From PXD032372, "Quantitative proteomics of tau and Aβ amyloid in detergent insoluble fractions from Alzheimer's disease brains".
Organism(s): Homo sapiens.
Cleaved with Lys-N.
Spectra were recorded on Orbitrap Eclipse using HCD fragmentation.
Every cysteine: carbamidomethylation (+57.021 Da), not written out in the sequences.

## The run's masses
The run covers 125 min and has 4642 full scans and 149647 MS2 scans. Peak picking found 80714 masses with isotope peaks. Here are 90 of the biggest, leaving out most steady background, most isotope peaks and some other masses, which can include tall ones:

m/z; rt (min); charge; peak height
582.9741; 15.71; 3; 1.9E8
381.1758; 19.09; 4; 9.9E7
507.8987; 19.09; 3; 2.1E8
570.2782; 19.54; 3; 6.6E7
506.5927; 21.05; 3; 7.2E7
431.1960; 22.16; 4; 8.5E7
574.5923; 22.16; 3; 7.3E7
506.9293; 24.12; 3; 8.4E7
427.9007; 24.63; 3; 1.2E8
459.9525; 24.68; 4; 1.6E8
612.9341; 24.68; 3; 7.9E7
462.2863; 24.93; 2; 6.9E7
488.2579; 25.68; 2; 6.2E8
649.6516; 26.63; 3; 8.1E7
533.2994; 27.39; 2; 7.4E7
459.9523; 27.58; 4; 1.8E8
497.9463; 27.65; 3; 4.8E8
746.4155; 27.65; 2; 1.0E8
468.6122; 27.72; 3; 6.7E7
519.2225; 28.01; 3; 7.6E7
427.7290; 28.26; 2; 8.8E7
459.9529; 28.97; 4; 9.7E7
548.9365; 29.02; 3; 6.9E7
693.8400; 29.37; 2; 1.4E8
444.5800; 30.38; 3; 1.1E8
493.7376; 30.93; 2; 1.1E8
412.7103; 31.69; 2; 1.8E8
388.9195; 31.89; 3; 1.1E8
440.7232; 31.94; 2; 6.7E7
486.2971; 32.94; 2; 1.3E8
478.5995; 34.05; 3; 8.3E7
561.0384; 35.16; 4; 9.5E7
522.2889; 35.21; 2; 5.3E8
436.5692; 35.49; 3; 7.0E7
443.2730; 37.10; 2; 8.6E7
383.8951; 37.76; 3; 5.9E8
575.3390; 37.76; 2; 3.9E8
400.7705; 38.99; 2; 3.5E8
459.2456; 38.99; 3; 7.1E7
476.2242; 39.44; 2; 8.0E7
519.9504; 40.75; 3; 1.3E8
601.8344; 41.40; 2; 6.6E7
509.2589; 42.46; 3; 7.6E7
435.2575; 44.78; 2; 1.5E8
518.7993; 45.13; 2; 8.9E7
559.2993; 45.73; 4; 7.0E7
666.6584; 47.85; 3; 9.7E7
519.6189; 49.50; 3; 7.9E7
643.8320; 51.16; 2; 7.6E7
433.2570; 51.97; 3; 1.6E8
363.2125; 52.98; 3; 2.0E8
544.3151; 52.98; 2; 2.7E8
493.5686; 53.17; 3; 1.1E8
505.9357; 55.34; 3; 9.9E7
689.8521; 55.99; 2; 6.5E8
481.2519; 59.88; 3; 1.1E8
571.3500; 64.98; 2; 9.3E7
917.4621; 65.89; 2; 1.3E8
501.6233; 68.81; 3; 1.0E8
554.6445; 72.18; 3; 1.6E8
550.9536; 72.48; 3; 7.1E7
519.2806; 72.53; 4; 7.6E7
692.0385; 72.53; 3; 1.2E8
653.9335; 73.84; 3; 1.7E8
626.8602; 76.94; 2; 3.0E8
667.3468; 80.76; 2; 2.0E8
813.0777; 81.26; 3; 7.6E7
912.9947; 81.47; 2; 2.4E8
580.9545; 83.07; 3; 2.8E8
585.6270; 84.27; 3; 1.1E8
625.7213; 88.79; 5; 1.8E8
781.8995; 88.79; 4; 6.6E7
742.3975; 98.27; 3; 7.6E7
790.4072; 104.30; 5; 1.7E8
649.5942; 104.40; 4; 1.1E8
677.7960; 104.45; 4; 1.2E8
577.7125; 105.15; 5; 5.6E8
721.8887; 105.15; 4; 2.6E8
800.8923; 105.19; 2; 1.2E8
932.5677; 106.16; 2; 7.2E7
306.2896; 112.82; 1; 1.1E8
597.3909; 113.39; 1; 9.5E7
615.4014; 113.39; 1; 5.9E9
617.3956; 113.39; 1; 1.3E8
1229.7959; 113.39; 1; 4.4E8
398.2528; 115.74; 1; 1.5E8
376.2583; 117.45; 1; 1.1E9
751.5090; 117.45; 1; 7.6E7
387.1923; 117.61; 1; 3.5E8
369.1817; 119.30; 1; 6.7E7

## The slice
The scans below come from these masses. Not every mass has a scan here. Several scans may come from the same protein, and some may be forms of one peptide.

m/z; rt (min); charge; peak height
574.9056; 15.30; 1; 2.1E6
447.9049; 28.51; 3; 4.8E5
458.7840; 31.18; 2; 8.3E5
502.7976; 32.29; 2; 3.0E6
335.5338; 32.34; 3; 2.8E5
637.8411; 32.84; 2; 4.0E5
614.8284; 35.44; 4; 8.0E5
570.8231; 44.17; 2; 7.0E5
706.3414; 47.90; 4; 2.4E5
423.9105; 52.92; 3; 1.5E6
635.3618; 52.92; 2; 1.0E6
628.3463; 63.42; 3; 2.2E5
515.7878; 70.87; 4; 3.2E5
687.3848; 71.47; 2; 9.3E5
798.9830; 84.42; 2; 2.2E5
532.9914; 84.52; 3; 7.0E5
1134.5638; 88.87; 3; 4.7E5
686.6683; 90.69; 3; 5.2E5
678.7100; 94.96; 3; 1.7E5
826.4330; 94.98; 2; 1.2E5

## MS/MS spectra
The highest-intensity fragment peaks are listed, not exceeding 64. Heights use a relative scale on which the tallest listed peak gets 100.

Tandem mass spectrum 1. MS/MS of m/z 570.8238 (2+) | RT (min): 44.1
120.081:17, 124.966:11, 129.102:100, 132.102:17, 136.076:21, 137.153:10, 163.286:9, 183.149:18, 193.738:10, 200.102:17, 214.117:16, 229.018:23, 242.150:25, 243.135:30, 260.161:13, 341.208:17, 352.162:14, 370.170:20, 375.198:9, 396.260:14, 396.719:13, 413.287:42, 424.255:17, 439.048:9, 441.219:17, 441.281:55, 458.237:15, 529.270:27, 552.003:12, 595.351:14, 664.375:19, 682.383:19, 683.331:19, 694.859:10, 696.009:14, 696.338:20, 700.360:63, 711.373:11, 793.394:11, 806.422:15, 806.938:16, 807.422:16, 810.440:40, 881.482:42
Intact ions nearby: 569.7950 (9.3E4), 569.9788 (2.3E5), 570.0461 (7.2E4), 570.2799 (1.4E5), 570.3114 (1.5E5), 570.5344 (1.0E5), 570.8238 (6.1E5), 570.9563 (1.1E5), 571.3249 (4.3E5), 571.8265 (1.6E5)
Best hit: KVNVPGSQAQL
Match confidence: very high
Ions assigned: 132.10 (y1), 200.10 (int QA), 214.12 (int VN), 242.15 (y2-H2O), 243.14 (y2-NH3), 260.16 (y2), 370.17 (int PGSQ), 396.72 (b8-H2O²⁺), 413.29 (a4), 424.26 (b4-NH3), 441.28 (b4), 529.27 (y5-NH3), 595.35 (b6), 664.38 (b7-H2O), 682.38 (b7), 683.33 (y7-NH3), 700.36 (y7), 810.44 (b8), 881.48 (b9)

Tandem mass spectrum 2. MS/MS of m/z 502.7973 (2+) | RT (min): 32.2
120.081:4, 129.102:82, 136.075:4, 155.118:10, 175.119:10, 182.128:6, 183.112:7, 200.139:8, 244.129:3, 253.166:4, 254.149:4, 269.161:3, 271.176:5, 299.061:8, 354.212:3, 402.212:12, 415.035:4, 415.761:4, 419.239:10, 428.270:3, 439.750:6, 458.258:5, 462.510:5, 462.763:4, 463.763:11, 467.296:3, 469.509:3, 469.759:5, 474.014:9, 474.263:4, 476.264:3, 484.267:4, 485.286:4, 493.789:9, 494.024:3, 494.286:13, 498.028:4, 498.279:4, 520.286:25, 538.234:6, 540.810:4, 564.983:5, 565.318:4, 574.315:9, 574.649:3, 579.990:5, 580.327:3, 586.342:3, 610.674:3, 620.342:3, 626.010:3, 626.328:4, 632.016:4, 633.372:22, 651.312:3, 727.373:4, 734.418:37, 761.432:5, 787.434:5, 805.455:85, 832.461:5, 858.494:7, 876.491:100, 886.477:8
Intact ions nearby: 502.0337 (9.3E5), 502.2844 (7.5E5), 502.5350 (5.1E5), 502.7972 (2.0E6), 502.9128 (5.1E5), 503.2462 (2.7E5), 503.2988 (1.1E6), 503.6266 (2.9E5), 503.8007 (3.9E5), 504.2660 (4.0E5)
Best hit: KAATITPFR
Match confidence: very high
Ions assigned: 120.08 (imm F), 175.12 (y1), 182.13 (b2-H2O), 183.11 (b2-NH3), 200.14 (b2), 244.13 (int AAT), 253.17 (b3-H2O), 254.15 (b3-NH3), 271.18 (b3), 354.21 (b4-H2O), 402.21 (y3-NH3), 419.24 (y3), 467.30 (b5-H2O), 493.79 (prec-H2O²⁺), 494.29 (prec-NH3²⁺), 520.29 (y4), 633.37 (y5), 734.42 (y6), 805.46 (y7), 876.49 (y8)
Probable second peptide in the scan: KM[+15.9949]FDLETNEHVK [z=3] - 538.23 (b4), 626.33 (y5), 651.31 (b5), 727.37 (y6)

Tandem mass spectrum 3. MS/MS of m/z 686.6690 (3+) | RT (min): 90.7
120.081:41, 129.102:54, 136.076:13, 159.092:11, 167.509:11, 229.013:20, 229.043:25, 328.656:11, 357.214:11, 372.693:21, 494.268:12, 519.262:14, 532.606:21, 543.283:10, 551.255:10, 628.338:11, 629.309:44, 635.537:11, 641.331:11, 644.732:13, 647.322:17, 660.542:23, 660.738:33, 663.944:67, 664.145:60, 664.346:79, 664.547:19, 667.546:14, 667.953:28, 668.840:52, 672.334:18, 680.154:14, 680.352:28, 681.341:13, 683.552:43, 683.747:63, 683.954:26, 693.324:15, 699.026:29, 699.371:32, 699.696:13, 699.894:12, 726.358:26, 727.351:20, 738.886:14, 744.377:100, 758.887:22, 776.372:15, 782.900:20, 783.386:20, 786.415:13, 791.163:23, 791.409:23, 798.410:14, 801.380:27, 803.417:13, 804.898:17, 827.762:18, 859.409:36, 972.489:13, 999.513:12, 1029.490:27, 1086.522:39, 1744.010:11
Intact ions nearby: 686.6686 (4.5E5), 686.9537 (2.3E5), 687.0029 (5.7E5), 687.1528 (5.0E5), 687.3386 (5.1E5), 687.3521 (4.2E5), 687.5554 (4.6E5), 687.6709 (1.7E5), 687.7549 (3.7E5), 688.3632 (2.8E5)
Best hit: KEVWEELDGLDPNRFNP
Match confidence: very high
Ions assigned: 120.08 (imm F), 159.09 (imm W), 357.21 (b3), 372.69 (y6²⁺), 543.28 (b4), 629.31 (y11²⁺), 647.32 (y5), 672.33 (b5), 727.35 (y6-NH3), 744.38 (y6), 801.38 (b6), 859.41 (y7), 972.49 (y8), 1029.49 (b8), 1086.52 (b9)

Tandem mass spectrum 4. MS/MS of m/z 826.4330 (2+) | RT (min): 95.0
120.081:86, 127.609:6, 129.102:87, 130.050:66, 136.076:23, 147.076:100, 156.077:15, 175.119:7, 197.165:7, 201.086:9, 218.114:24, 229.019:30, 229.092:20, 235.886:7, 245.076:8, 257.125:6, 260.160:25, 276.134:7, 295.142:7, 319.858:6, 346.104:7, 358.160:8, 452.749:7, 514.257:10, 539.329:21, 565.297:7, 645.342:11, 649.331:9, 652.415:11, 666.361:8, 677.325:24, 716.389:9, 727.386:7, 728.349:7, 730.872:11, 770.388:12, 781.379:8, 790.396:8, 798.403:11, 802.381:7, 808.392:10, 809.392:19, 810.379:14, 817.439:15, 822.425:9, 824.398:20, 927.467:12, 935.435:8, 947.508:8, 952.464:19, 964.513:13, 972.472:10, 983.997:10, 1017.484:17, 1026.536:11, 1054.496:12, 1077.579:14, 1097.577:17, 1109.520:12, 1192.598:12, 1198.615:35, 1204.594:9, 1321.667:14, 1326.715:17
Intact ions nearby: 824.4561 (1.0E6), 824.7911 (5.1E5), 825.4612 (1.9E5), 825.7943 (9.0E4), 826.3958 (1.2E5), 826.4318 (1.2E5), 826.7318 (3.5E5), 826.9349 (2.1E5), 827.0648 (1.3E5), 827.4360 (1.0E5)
Best hit: KTSQTVATFLDELAQ
Match confidence: very high
Ions assigned: 120.08 (imm F), 130.05 (y1-NH3), 147.08 (y1), 201.09 (y2-NH3), 218.11 (y2), 358.16 (int LDE), 716.39 (b7), 817.44 (b8), 964.51 (b9), 1077.58 (b10), 1192.60 (b11), 1321.67 (b12)

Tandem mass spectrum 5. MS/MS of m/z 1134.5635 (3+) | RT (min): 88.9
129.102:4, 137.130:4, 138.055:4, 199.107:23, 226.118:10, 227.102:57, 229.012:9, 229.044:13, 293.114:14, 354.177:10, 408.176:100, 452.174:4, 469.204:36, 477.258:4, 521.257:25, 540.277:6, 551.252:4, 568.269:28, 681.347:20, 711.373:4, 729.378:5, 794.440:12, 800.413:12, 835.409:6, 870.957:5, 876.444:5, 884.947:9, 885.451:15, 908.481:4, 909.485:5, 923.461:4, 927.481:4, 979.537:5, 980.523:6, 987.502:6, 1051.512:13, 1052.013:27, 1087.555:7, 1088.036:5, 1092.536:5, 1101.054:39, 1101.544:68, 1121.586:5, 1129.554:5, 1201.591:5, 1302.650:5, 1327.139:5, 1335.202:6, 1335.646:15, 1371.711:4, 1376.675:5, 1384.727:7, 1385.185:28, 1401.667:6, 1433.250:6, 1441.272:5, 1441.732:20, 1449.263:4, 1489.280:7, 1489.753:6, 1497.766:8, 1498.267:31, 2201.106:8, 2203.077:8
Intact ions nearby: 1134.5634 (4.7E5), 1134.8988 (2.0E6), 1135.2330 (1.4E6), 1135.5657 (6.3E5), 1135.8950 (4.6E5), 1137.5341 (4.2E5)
Best hit: KTVEEAAAPREGQGSSAVGFEVPQQDVILPEY
Match confidence: high
Ions assigned: 293.11 (y2-H2O), 354.18 (int PQQ), 408.18 (y3), 469.20 (int PQQD), 521.26 (y4), 568.27 (int PQQDV), 711.37 (b7-H2O), 729.38 (b7), 800.41 (b8), 835.41 (b17²⁺), 876.44 (b18-NH3²⁺), 884.95 (b18²⁺), 885.45 (b18²⁺+i), 1051.51 (b21²⁺), 1052.01 (b21²⁺+i), 1092.54 (b22-NH3²⁺), 1101.05 (b22²⁺), 1201.59 (y10), 1497.77 (b29²⁺), 2201.11 (b22), 2203.08 (y21-NH3)

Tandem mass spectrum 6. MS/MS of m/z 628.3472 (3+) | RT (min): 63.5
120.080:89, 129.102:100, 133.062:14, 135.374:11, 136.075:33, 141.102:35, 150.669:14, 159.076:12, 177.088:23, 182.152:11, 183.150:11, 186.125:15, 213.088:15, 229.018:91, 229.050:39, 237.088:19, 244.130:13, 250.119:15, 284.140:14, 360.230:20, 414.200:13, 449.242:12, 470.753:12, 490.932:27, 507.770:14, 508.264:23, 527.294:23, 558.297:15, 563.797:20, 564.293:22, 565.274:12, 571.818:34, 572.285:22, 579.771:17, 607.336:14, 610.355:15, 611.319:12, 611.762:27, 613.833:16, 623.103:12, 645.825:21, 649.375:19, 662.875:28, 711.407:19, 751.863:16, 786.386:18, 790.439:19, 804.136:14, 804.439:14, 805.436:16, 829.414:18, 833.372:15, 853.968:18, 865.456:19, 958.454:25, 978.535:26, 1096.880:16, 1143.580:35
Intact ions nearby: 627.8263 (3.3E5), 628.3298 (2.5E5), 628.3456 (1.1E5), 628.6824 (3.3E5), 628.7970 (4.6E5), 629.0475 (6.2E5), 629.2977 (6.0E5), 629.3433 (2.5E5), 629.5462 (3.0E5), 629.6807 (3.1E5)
Best hit: KRLTTFQALQHPWVTG
Match confidence: high
Ions assigned: 120.08 (imm F), 159.08 (y2-H2O), 177.09 (y2), 662.88 (b11²⁺), 711.41 (b12²⁺), 804.44 (b13²⁺), 853.97 (b14²⁺)

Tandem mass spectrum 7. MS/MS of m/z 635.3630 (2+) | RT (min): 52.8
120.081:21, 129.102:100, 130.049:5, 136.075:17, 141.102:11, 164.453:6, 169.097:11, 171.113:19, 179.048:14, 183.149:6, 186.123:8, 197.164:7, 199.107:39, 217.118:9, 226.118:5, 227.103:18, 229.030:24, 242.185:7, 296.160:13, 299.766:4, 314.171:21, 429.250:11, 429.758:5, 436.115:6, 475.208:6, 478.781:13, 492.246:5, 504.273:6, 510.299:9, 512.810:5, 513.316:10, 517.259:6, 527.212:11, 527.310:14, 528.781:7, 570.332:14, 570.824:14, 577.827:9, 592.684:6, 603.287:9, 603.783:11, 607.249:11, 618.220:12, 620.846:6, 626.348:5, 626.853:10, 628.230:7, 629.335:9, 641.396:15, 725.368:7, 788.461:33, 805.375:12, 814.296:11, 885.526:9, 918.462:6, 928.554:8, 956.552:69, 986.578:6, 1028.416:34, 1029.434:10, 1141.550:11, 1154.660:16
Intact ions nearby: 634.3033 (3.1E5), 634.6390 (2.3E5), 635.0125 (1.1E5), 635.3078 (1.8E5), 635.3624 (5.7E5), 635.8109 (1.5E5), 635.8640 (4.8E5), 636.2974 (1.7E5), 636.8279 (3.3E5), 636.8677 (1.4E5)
Best hit: KDGKVIFPAPTP
Match confidence: very high
Ions assigned: 120.08 (imm F), 141.10 (int PA-CO), 169.10 (int PA), 186.12 (int GK), 199.11 (y2-H2O), 217.12 (y2), 226.12 (b2-H2O), 227.10 (b2-NH3), 296.16 (y3-H2O), 314.17 (y3), 429.25 (b4), 478.78 (b9²⁺), 510.30 (b5-H2O), 527.31 (b10²⁺), 577.83 (b11²⁺), 626.35 (prec-H2O²⁺), 626.85 (prec-NH3²⁺), 629.34 (y6), 641.40 (b6), 788.46 (b7), 885.53 (b8), 928.55 (a9), 956.55 (b9), 1154.66 (b11)

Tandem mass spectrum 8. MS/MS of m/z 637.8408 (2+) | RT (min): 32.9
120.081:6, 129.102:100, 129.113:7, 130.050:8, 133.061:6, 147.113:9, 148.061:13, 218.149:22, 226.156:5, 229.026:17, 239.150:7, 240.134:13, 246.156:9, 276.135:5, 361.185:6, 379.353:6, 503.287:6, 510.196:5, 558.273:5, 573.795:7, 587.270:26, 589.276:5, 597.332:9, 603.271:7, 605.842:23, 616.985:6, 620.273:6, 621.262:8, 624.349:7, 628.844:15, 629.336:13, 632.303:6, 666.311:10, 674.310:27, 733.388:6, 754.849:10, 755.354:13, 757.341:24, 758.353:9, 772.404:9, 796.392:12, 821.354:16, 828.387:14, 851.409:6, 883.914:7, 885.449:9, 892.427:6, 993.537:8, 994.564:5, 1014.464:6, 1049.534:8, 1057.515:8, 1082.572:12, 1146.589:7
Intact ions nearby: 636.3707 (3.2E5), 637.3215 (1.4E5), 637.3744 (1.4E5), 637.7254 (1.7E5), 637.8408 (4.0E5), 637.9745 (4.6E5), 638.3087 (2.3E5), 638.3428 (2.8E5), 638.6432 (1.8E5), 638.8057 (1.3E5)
Best hit: KPNTAM[+15.9949]LLGDAK
Match confidence: high
Ions assigned: 129.10 (y1-H2O), 147.11 (y1), 218.15 (y2), 226.16 (b2), 503.29 (y5), 573.80 (y11²⁺), 605.84 (prec-CH4SO²⁺), 628.84 (prec-H2O²⁺), 629.34 (prec-NH3²⁺), 772.40 (b7), 993.54 (b10-CH4SO), 1049.53 (y10), 1146.59 (y11)

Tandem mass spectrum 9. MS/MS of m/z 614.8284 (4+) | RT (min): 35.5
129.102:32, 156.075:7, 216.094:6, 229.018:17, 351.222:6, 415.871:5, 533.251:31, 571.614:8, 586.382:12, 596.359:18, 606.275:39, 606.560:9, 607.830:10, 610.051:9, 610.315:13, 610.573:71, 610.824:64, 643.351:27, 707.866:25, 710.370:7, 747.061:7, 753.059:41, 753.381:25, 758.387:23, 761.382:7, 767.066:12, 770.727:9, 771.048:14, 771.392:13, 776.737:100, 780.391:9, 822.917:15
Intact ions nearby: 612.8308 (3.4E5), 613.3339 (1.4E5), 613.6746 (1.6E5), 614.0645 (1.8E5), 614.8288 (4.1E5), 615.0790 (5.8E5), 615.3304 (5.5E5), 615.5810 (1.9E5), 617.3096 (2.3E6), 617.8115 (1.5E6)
Best hit: KAQRLSQETEALGRSQGRLEAQ
Match confidence: high
Ions assigned: 607.83 (y11²⁺), 610.32 (prec-H2O⁴⁺), 610.57 (prec-NH3⁴⁺), 610.82 (prec-NH3⁴⁺+i), 643.35 (y12²⁺), 707.87 (y13²⁺), 710.37 (y19³⁺), 747.06 (b20³⁺), 753.06 (y20³⁺), 758.39 (y14²⁺), 776.74 (y21³⁺), 822.92 (y15²⁺)

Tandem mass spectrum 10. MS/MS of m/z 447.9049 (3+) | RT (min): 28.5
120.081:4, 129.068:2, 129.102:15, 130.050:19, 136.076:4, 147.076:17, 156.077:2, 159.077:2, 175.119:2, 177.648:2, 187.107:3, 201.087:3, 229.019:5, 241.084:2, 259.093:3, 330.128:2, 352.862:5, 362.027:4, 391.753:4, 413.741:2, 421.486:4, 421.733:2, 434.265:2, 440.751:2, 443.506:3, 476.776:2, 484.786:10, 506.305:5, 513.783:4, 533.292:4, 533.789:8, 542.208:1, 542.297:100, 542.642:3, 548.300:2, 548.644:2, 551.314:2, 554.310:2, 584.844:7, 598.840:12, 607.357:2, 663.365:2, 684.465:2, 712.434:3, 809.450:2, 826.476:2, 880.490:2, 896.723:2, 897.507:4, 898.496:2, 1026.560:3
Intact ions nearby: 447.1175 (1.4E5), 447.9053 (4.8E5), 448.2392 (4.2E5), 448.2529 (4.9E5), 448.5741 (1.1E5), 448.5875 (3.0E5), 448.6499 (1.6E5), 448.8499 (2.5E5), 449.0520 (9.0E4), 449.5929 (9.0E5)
Best hit: KVKGADINAEEAP
Match confidence: high
Ions assigned: 187.11 (y2), 413.74 (b8²⁺), 440.75 (b9-NH3²⁺), 513.78 (b10²⁺), 712.43 (b7), 809.45 (b8-NH3), 826.48 (b8), 880.49 (b9-NH3), 897.51 (b9), 1026.56 (b10)

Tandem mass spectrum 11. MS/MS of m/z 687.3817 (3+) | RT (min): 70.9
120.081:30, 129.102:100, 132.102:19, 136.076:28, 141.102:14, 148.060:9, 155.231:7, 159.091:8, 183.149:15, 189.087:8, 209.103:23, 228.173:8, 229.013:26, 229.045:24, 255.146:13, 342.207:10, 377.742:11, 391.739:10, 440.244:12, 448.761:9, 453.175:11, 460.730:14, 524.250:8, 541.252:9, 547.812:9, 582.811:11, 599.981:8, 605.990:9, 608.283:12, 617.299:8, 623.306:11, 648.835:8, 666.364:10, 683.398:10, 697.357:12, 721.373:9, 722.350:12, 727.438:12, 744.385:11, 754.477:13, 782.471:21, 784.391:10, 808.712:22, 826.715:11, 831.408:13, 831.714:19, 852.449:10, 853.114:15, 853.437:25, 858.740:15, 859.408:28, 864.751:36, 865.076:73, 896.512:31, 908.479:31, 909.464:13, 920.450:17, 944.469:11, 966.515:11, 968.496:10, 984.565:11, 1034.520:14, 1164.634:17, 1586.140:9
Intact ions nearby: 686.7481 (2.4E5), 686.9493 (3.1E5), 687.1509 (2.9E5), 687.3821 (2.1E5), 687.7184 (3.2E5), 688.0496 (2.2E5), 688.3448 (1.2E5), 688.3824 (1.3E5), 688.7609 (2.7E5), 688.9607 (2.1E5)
Best hit: KVRAPMVNPTLGVHEADLL
Match confidence: very high
Ions assigned: 132.10 (y1), 228.17 (b2), 342.21 (b6²⁺), 391.74 (b7²⁺), 440.24 (b8-NH3²⁺), 448.76 (b8²⁺), 453.18 (int HEAD), 547.81 (b10²⁺), 582.81 (y11²⁺), 666.36 (b6-NH3), 683.40 (b6), 697.36 (y6), 754.48 (a7), 782.47 (b7), 853.44 (y8), 896.51 (b8), 908.48 (b17²⁺), 966.52 (y9), 1164.63 (y11)

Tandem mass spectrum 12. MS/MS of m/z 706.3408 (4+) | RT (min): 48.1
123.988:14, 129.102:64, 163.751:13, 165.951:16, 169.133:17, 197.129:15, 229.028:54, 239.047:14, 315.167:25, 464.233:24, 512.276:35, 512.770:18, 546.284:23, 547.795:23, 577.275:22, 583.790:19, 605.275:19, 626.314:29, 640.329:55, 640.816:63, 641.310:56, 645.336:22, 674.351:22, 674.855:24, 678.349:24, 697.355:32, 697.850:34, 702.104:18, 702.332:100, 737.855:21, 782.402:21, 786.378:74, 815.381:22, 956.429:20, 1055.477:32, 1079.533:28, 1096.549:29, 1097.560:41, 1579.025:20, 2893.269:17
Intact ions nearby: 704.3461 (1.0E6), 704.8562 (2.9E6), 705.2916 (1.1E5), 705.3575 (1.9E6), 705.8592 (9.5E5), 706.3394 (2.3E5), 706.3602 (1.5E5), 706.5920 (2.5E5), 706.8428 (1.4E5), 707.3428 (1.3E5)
Best hit: KFHPDTDDVPVPAPAGDQKEVDTSEK
Match confidence: low
Ions assigned: 129.10 (y1-H2O), 464.23 (y4), 702.33 (y13²⁺), 737.86 (y14²⁺), 786.38 (y15²⁺), 1055.48 (b9)

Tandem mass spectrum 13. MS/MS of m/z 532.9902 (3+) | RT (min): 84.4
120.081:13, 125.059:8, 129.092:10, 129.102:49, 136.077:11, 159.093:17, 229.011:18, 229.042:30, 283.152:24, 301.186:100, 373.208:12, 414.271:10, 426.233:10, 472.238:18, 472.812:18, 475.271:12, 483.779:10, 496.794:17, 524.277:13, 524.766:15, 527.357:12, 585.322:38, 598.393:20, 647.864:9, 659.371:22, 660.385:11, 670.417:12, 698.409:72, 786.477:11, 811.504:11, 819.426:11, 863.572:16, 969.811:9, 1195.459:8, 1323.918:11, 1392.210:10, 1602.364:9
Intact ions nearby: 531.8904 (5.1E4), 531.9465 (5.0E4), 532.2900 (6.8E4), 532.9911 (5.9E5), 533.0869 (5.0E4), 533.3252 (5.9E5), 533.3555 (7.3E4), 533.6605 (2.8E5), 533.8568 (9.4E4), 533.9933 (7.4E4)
Best hit: KEVDILISTALIPGK
Match confidence: very high
Ions assigned: 129.10 (y1-H2O), 301.19 (y3), 373.21 (int ISTA), 414.27 (y4), 472.24 (b4), 527.36 (y5), 585.32 (b5), 598.39 (y6), 670.42 (y13²⁺), 698.41 (b6), 786.48 (y8), 811.50 (b7)

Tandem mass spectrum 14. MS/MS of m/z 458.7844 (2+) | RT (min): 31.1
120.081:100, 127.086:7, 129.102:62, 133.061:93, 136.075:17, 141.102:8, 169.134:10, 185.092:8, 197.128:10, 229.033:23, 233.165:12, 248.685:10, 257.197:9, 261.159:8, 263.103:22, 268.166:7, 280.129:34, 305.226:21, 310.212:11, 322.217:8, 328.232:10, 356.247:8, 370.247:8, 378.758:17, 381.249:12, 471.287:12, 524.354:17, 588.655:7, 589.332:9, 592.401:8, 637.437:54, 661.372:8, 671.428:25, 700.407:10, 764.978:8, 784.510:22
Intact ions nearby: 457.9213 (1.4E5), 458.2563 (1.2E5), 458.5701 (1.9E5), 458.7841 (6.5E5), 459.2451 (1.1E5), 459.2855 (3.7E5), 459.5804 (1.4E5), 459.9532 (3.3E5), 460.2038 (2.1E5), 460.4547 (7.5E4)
Best hit: KKAPVLFN
Match confidence: very high
Ions assigned: 120.08 (imm F), 133.06 (y1), 169.13 (int PV-CO), 197.13 (int PV), 233.17 (int LF-CO), 257.20 (b2), 261.16 (int LF), 263.10 (y2-NH3), 268.17 (int APV), 280.13 (y2), 310.21 (int PVL), 328.23 (b3), 381.25 (int APVL), 524.35 (b5), 589.33 (y5), 637.44 (b6), 784.51 (b7)

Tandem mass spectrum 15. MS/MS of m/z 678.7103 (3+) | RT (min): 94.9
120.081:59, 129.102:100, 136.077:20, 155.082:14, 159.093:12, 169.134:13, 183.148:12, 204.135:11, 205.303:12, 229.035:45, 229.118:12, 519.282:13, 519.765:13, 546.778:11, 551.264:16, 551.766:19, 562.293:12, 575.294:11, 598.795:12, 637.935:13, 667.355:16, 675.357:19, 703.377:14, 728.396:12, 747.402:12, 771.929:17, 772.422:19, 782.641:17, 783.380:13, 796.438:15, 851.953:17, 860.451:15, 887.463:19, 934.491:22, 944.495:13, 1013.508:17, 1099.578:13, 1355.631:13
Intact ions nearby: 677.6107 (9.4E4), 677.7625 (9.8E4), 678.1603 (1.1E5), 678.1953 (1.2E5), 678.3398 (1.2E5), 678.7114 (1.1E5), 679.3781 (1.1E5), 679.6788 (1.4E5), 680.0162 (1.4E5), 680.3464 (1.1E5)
Best hit: KAQYPIADLVKMLTEQGK at M+1
Match confidence: high
Ions assigned: 129.10 (y1-H2O), 136.08 (imm Y), 204.14 (y2), 562.29 (y5), 675.36 (y6), 771.93 (y14²⁺), 772.42 (b7), 887.46 (b8), 934.49 (y8), 944.50 (y17-NH3²⁺)

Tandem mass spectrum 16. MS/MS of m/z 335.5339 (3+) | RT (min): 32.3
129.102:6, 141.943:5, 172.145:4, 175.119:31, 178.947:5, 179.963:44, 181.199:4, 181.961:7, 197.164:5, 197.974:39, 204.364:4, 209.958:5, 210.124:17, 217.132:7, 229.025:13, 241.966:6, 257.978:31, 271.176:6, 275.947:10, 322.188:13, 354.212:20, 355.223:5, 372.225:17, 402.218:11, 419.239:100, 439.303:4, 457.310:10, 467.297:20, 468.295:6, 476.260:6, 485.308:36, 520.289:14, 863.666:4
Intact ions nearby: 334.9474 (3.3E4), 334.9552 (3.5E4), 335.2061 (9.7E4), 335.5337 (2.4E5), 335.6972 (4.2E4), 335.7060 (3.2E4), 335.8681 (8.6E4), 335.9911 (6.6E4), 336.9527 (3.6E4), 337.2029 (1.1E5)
The same neutral mass as scan 2, in a different charge state and at about the same time. Recurring here: that scan's b3, y1, y3 and y4.
Best hit: KAATITPFR
Match confidence: very high
Ions assigned: 172.15 (a2), 175.12 (y1), 210.12 (y3²⁺), 271.18 (b3), 322.19 (y2), 354.21 (b4-H2O), 372.23 (b4), 402.22 (y3-NH3), 419.24 (y3), 457.31 (a5), 467.30 (b5-H2O), 485.31 (b5), 520.29 (y4)

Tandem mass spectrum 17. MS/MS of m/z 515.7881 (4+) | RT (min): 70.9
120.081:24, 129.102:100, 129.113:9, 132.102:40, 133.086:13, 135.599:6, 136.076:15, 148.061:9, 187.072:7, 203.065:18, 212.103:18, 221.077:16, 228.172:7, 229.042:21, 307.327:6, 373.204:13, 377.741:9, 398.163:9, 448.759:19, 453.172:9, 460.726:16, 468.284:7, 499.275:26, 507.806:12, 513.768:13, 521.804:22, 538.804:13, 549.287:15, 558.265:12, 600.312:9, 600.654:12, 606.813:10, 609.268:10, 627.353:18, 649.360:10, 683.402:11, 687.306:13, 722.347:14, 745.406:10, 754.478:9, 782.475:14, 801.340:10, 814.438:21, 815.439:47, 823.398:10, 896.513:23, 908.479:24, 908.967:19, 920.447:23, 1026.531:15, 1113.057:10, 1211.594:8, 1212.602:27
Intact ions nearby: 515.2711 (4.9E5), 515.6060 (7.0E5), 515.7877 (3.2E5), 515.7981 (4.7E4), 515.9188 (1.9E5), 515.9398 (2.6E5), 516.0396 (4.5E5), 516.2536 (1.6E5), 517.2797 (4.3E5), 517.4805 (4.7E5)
Same neutral mass as scan 11, in a different charge state and at about the same time. Recurring here: that scan's b2, b6, b7, b8, b8²⁺, b17²⁺ and y1.
Best hit: KVRAPMVNPTLGVHEADLL
Match confidence: high
Ions assigned: 129.11 (imm R), 132.10 (y1), 228.17 (b2), 448.76 (b8²⁺), 453.17 (int HEAD), 468.28 (int PTLGV), 538.80 (b10-H2O²⁺), 683.40 (b6), 754.48 (a7), 782.48 (b7), 815.44 (b15²⁺), 896.51 (b8), 908.48 (b17²⁺)

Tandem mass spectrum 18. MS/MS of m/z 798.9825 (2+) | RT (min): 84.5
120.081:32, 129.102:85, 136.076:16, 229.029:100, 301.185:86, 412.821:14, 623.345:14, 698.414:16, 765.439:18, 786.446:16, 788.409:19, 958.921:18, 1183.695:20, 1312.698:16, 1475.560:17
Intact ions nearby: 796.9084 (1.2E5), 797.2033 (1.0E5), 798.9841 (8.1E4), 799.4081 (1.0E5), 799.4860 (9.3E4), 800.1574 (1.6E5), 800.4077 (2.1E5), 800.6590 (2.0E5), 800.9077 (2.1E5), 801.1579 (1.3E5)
Best hit: KEVDILISTALIPGK
Match confidence: low
Ions assigned: 129.10 (y1-H2O), 301.19 (y3), 698.41 (b6), 1183.70 (b11)

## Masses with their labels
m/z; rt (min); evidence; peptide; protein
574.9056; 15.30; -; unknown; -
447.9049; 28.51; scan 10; KVKGADINAEEAP; CAMK4
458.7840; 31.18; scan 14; KKAPVLFN; NNT
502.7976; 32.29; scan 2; KAATITPFR; NNT
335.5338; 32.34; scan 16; KAATITPFR; NNT
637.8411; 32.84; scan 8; KPNTAM[+15.9949]LLGDAK; NNT
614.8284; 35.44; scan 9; KAQRLSQETEALGRSQGRLEAQ; NUCB1
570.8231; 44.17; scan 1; KVNVPGSQAQL; NUCB1
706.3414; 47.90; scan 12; KFHPDTDDVPVPAPAGDQKEVDTSEK (uncertain); NUCB1, if the peptide is right
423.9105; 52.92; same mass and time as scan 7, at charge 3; KDGKVIFPAPTP; NNT
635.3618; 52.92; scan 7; KDGKVIFPAPTP; NNT
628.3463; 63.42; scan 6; KRLTTFQALQHPWVTG; CAMK4
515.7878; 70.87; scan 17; KVRAPMVNPTLGVHEADLL; NNT
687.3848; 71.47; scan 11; KVRAPMVNPTLGVHEADLL; NNT
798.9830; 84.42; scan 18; KEVDILISTALIPGK (uncertain); NNT, if the peptide is right
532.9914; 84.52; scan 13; KEVDILISTALIPGK; NNT
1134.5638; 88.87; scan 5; KTVEEAAAPREGQGSSAVGFEVPQQDVILPEY; CAMK4
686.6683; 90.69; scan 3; KEVWEELDGLDPNRFNP; NUCB1
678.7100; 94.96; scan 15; KAQYPIADLVKMLTEQGK at M+1; NNT
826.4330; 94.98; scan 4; KTSQTVATFLDELAQ; THOP1

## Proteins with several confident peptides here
- Scans 1, 3 and 9: 3 peptides of Nucleobindin-1 (NUCB1, Q02818). These scans cover residues 218-245 and 364-385 of its 461 residues. Scan 12 may belong here too.
- Scans 2, 7, 8, 11, 13, 14, 15, 16 and 17: 7 peptides of NAD(P) transhydrogenase, mitochondrial (NNT, Q13423). These scans cover residues 127-145, 309-330, 430-441, 462-470, 939-956 and 1059-1070 of its 1086 residues. Scan 18 may belong here too.
- Scans 5, 6 and 10: 3 peptides of Calcium/calmodulin-dependent protein kinase type IV (CAMK4, Q16566). These scans cover residues 287-302, 402-414 and 442-473 of its 473 residues.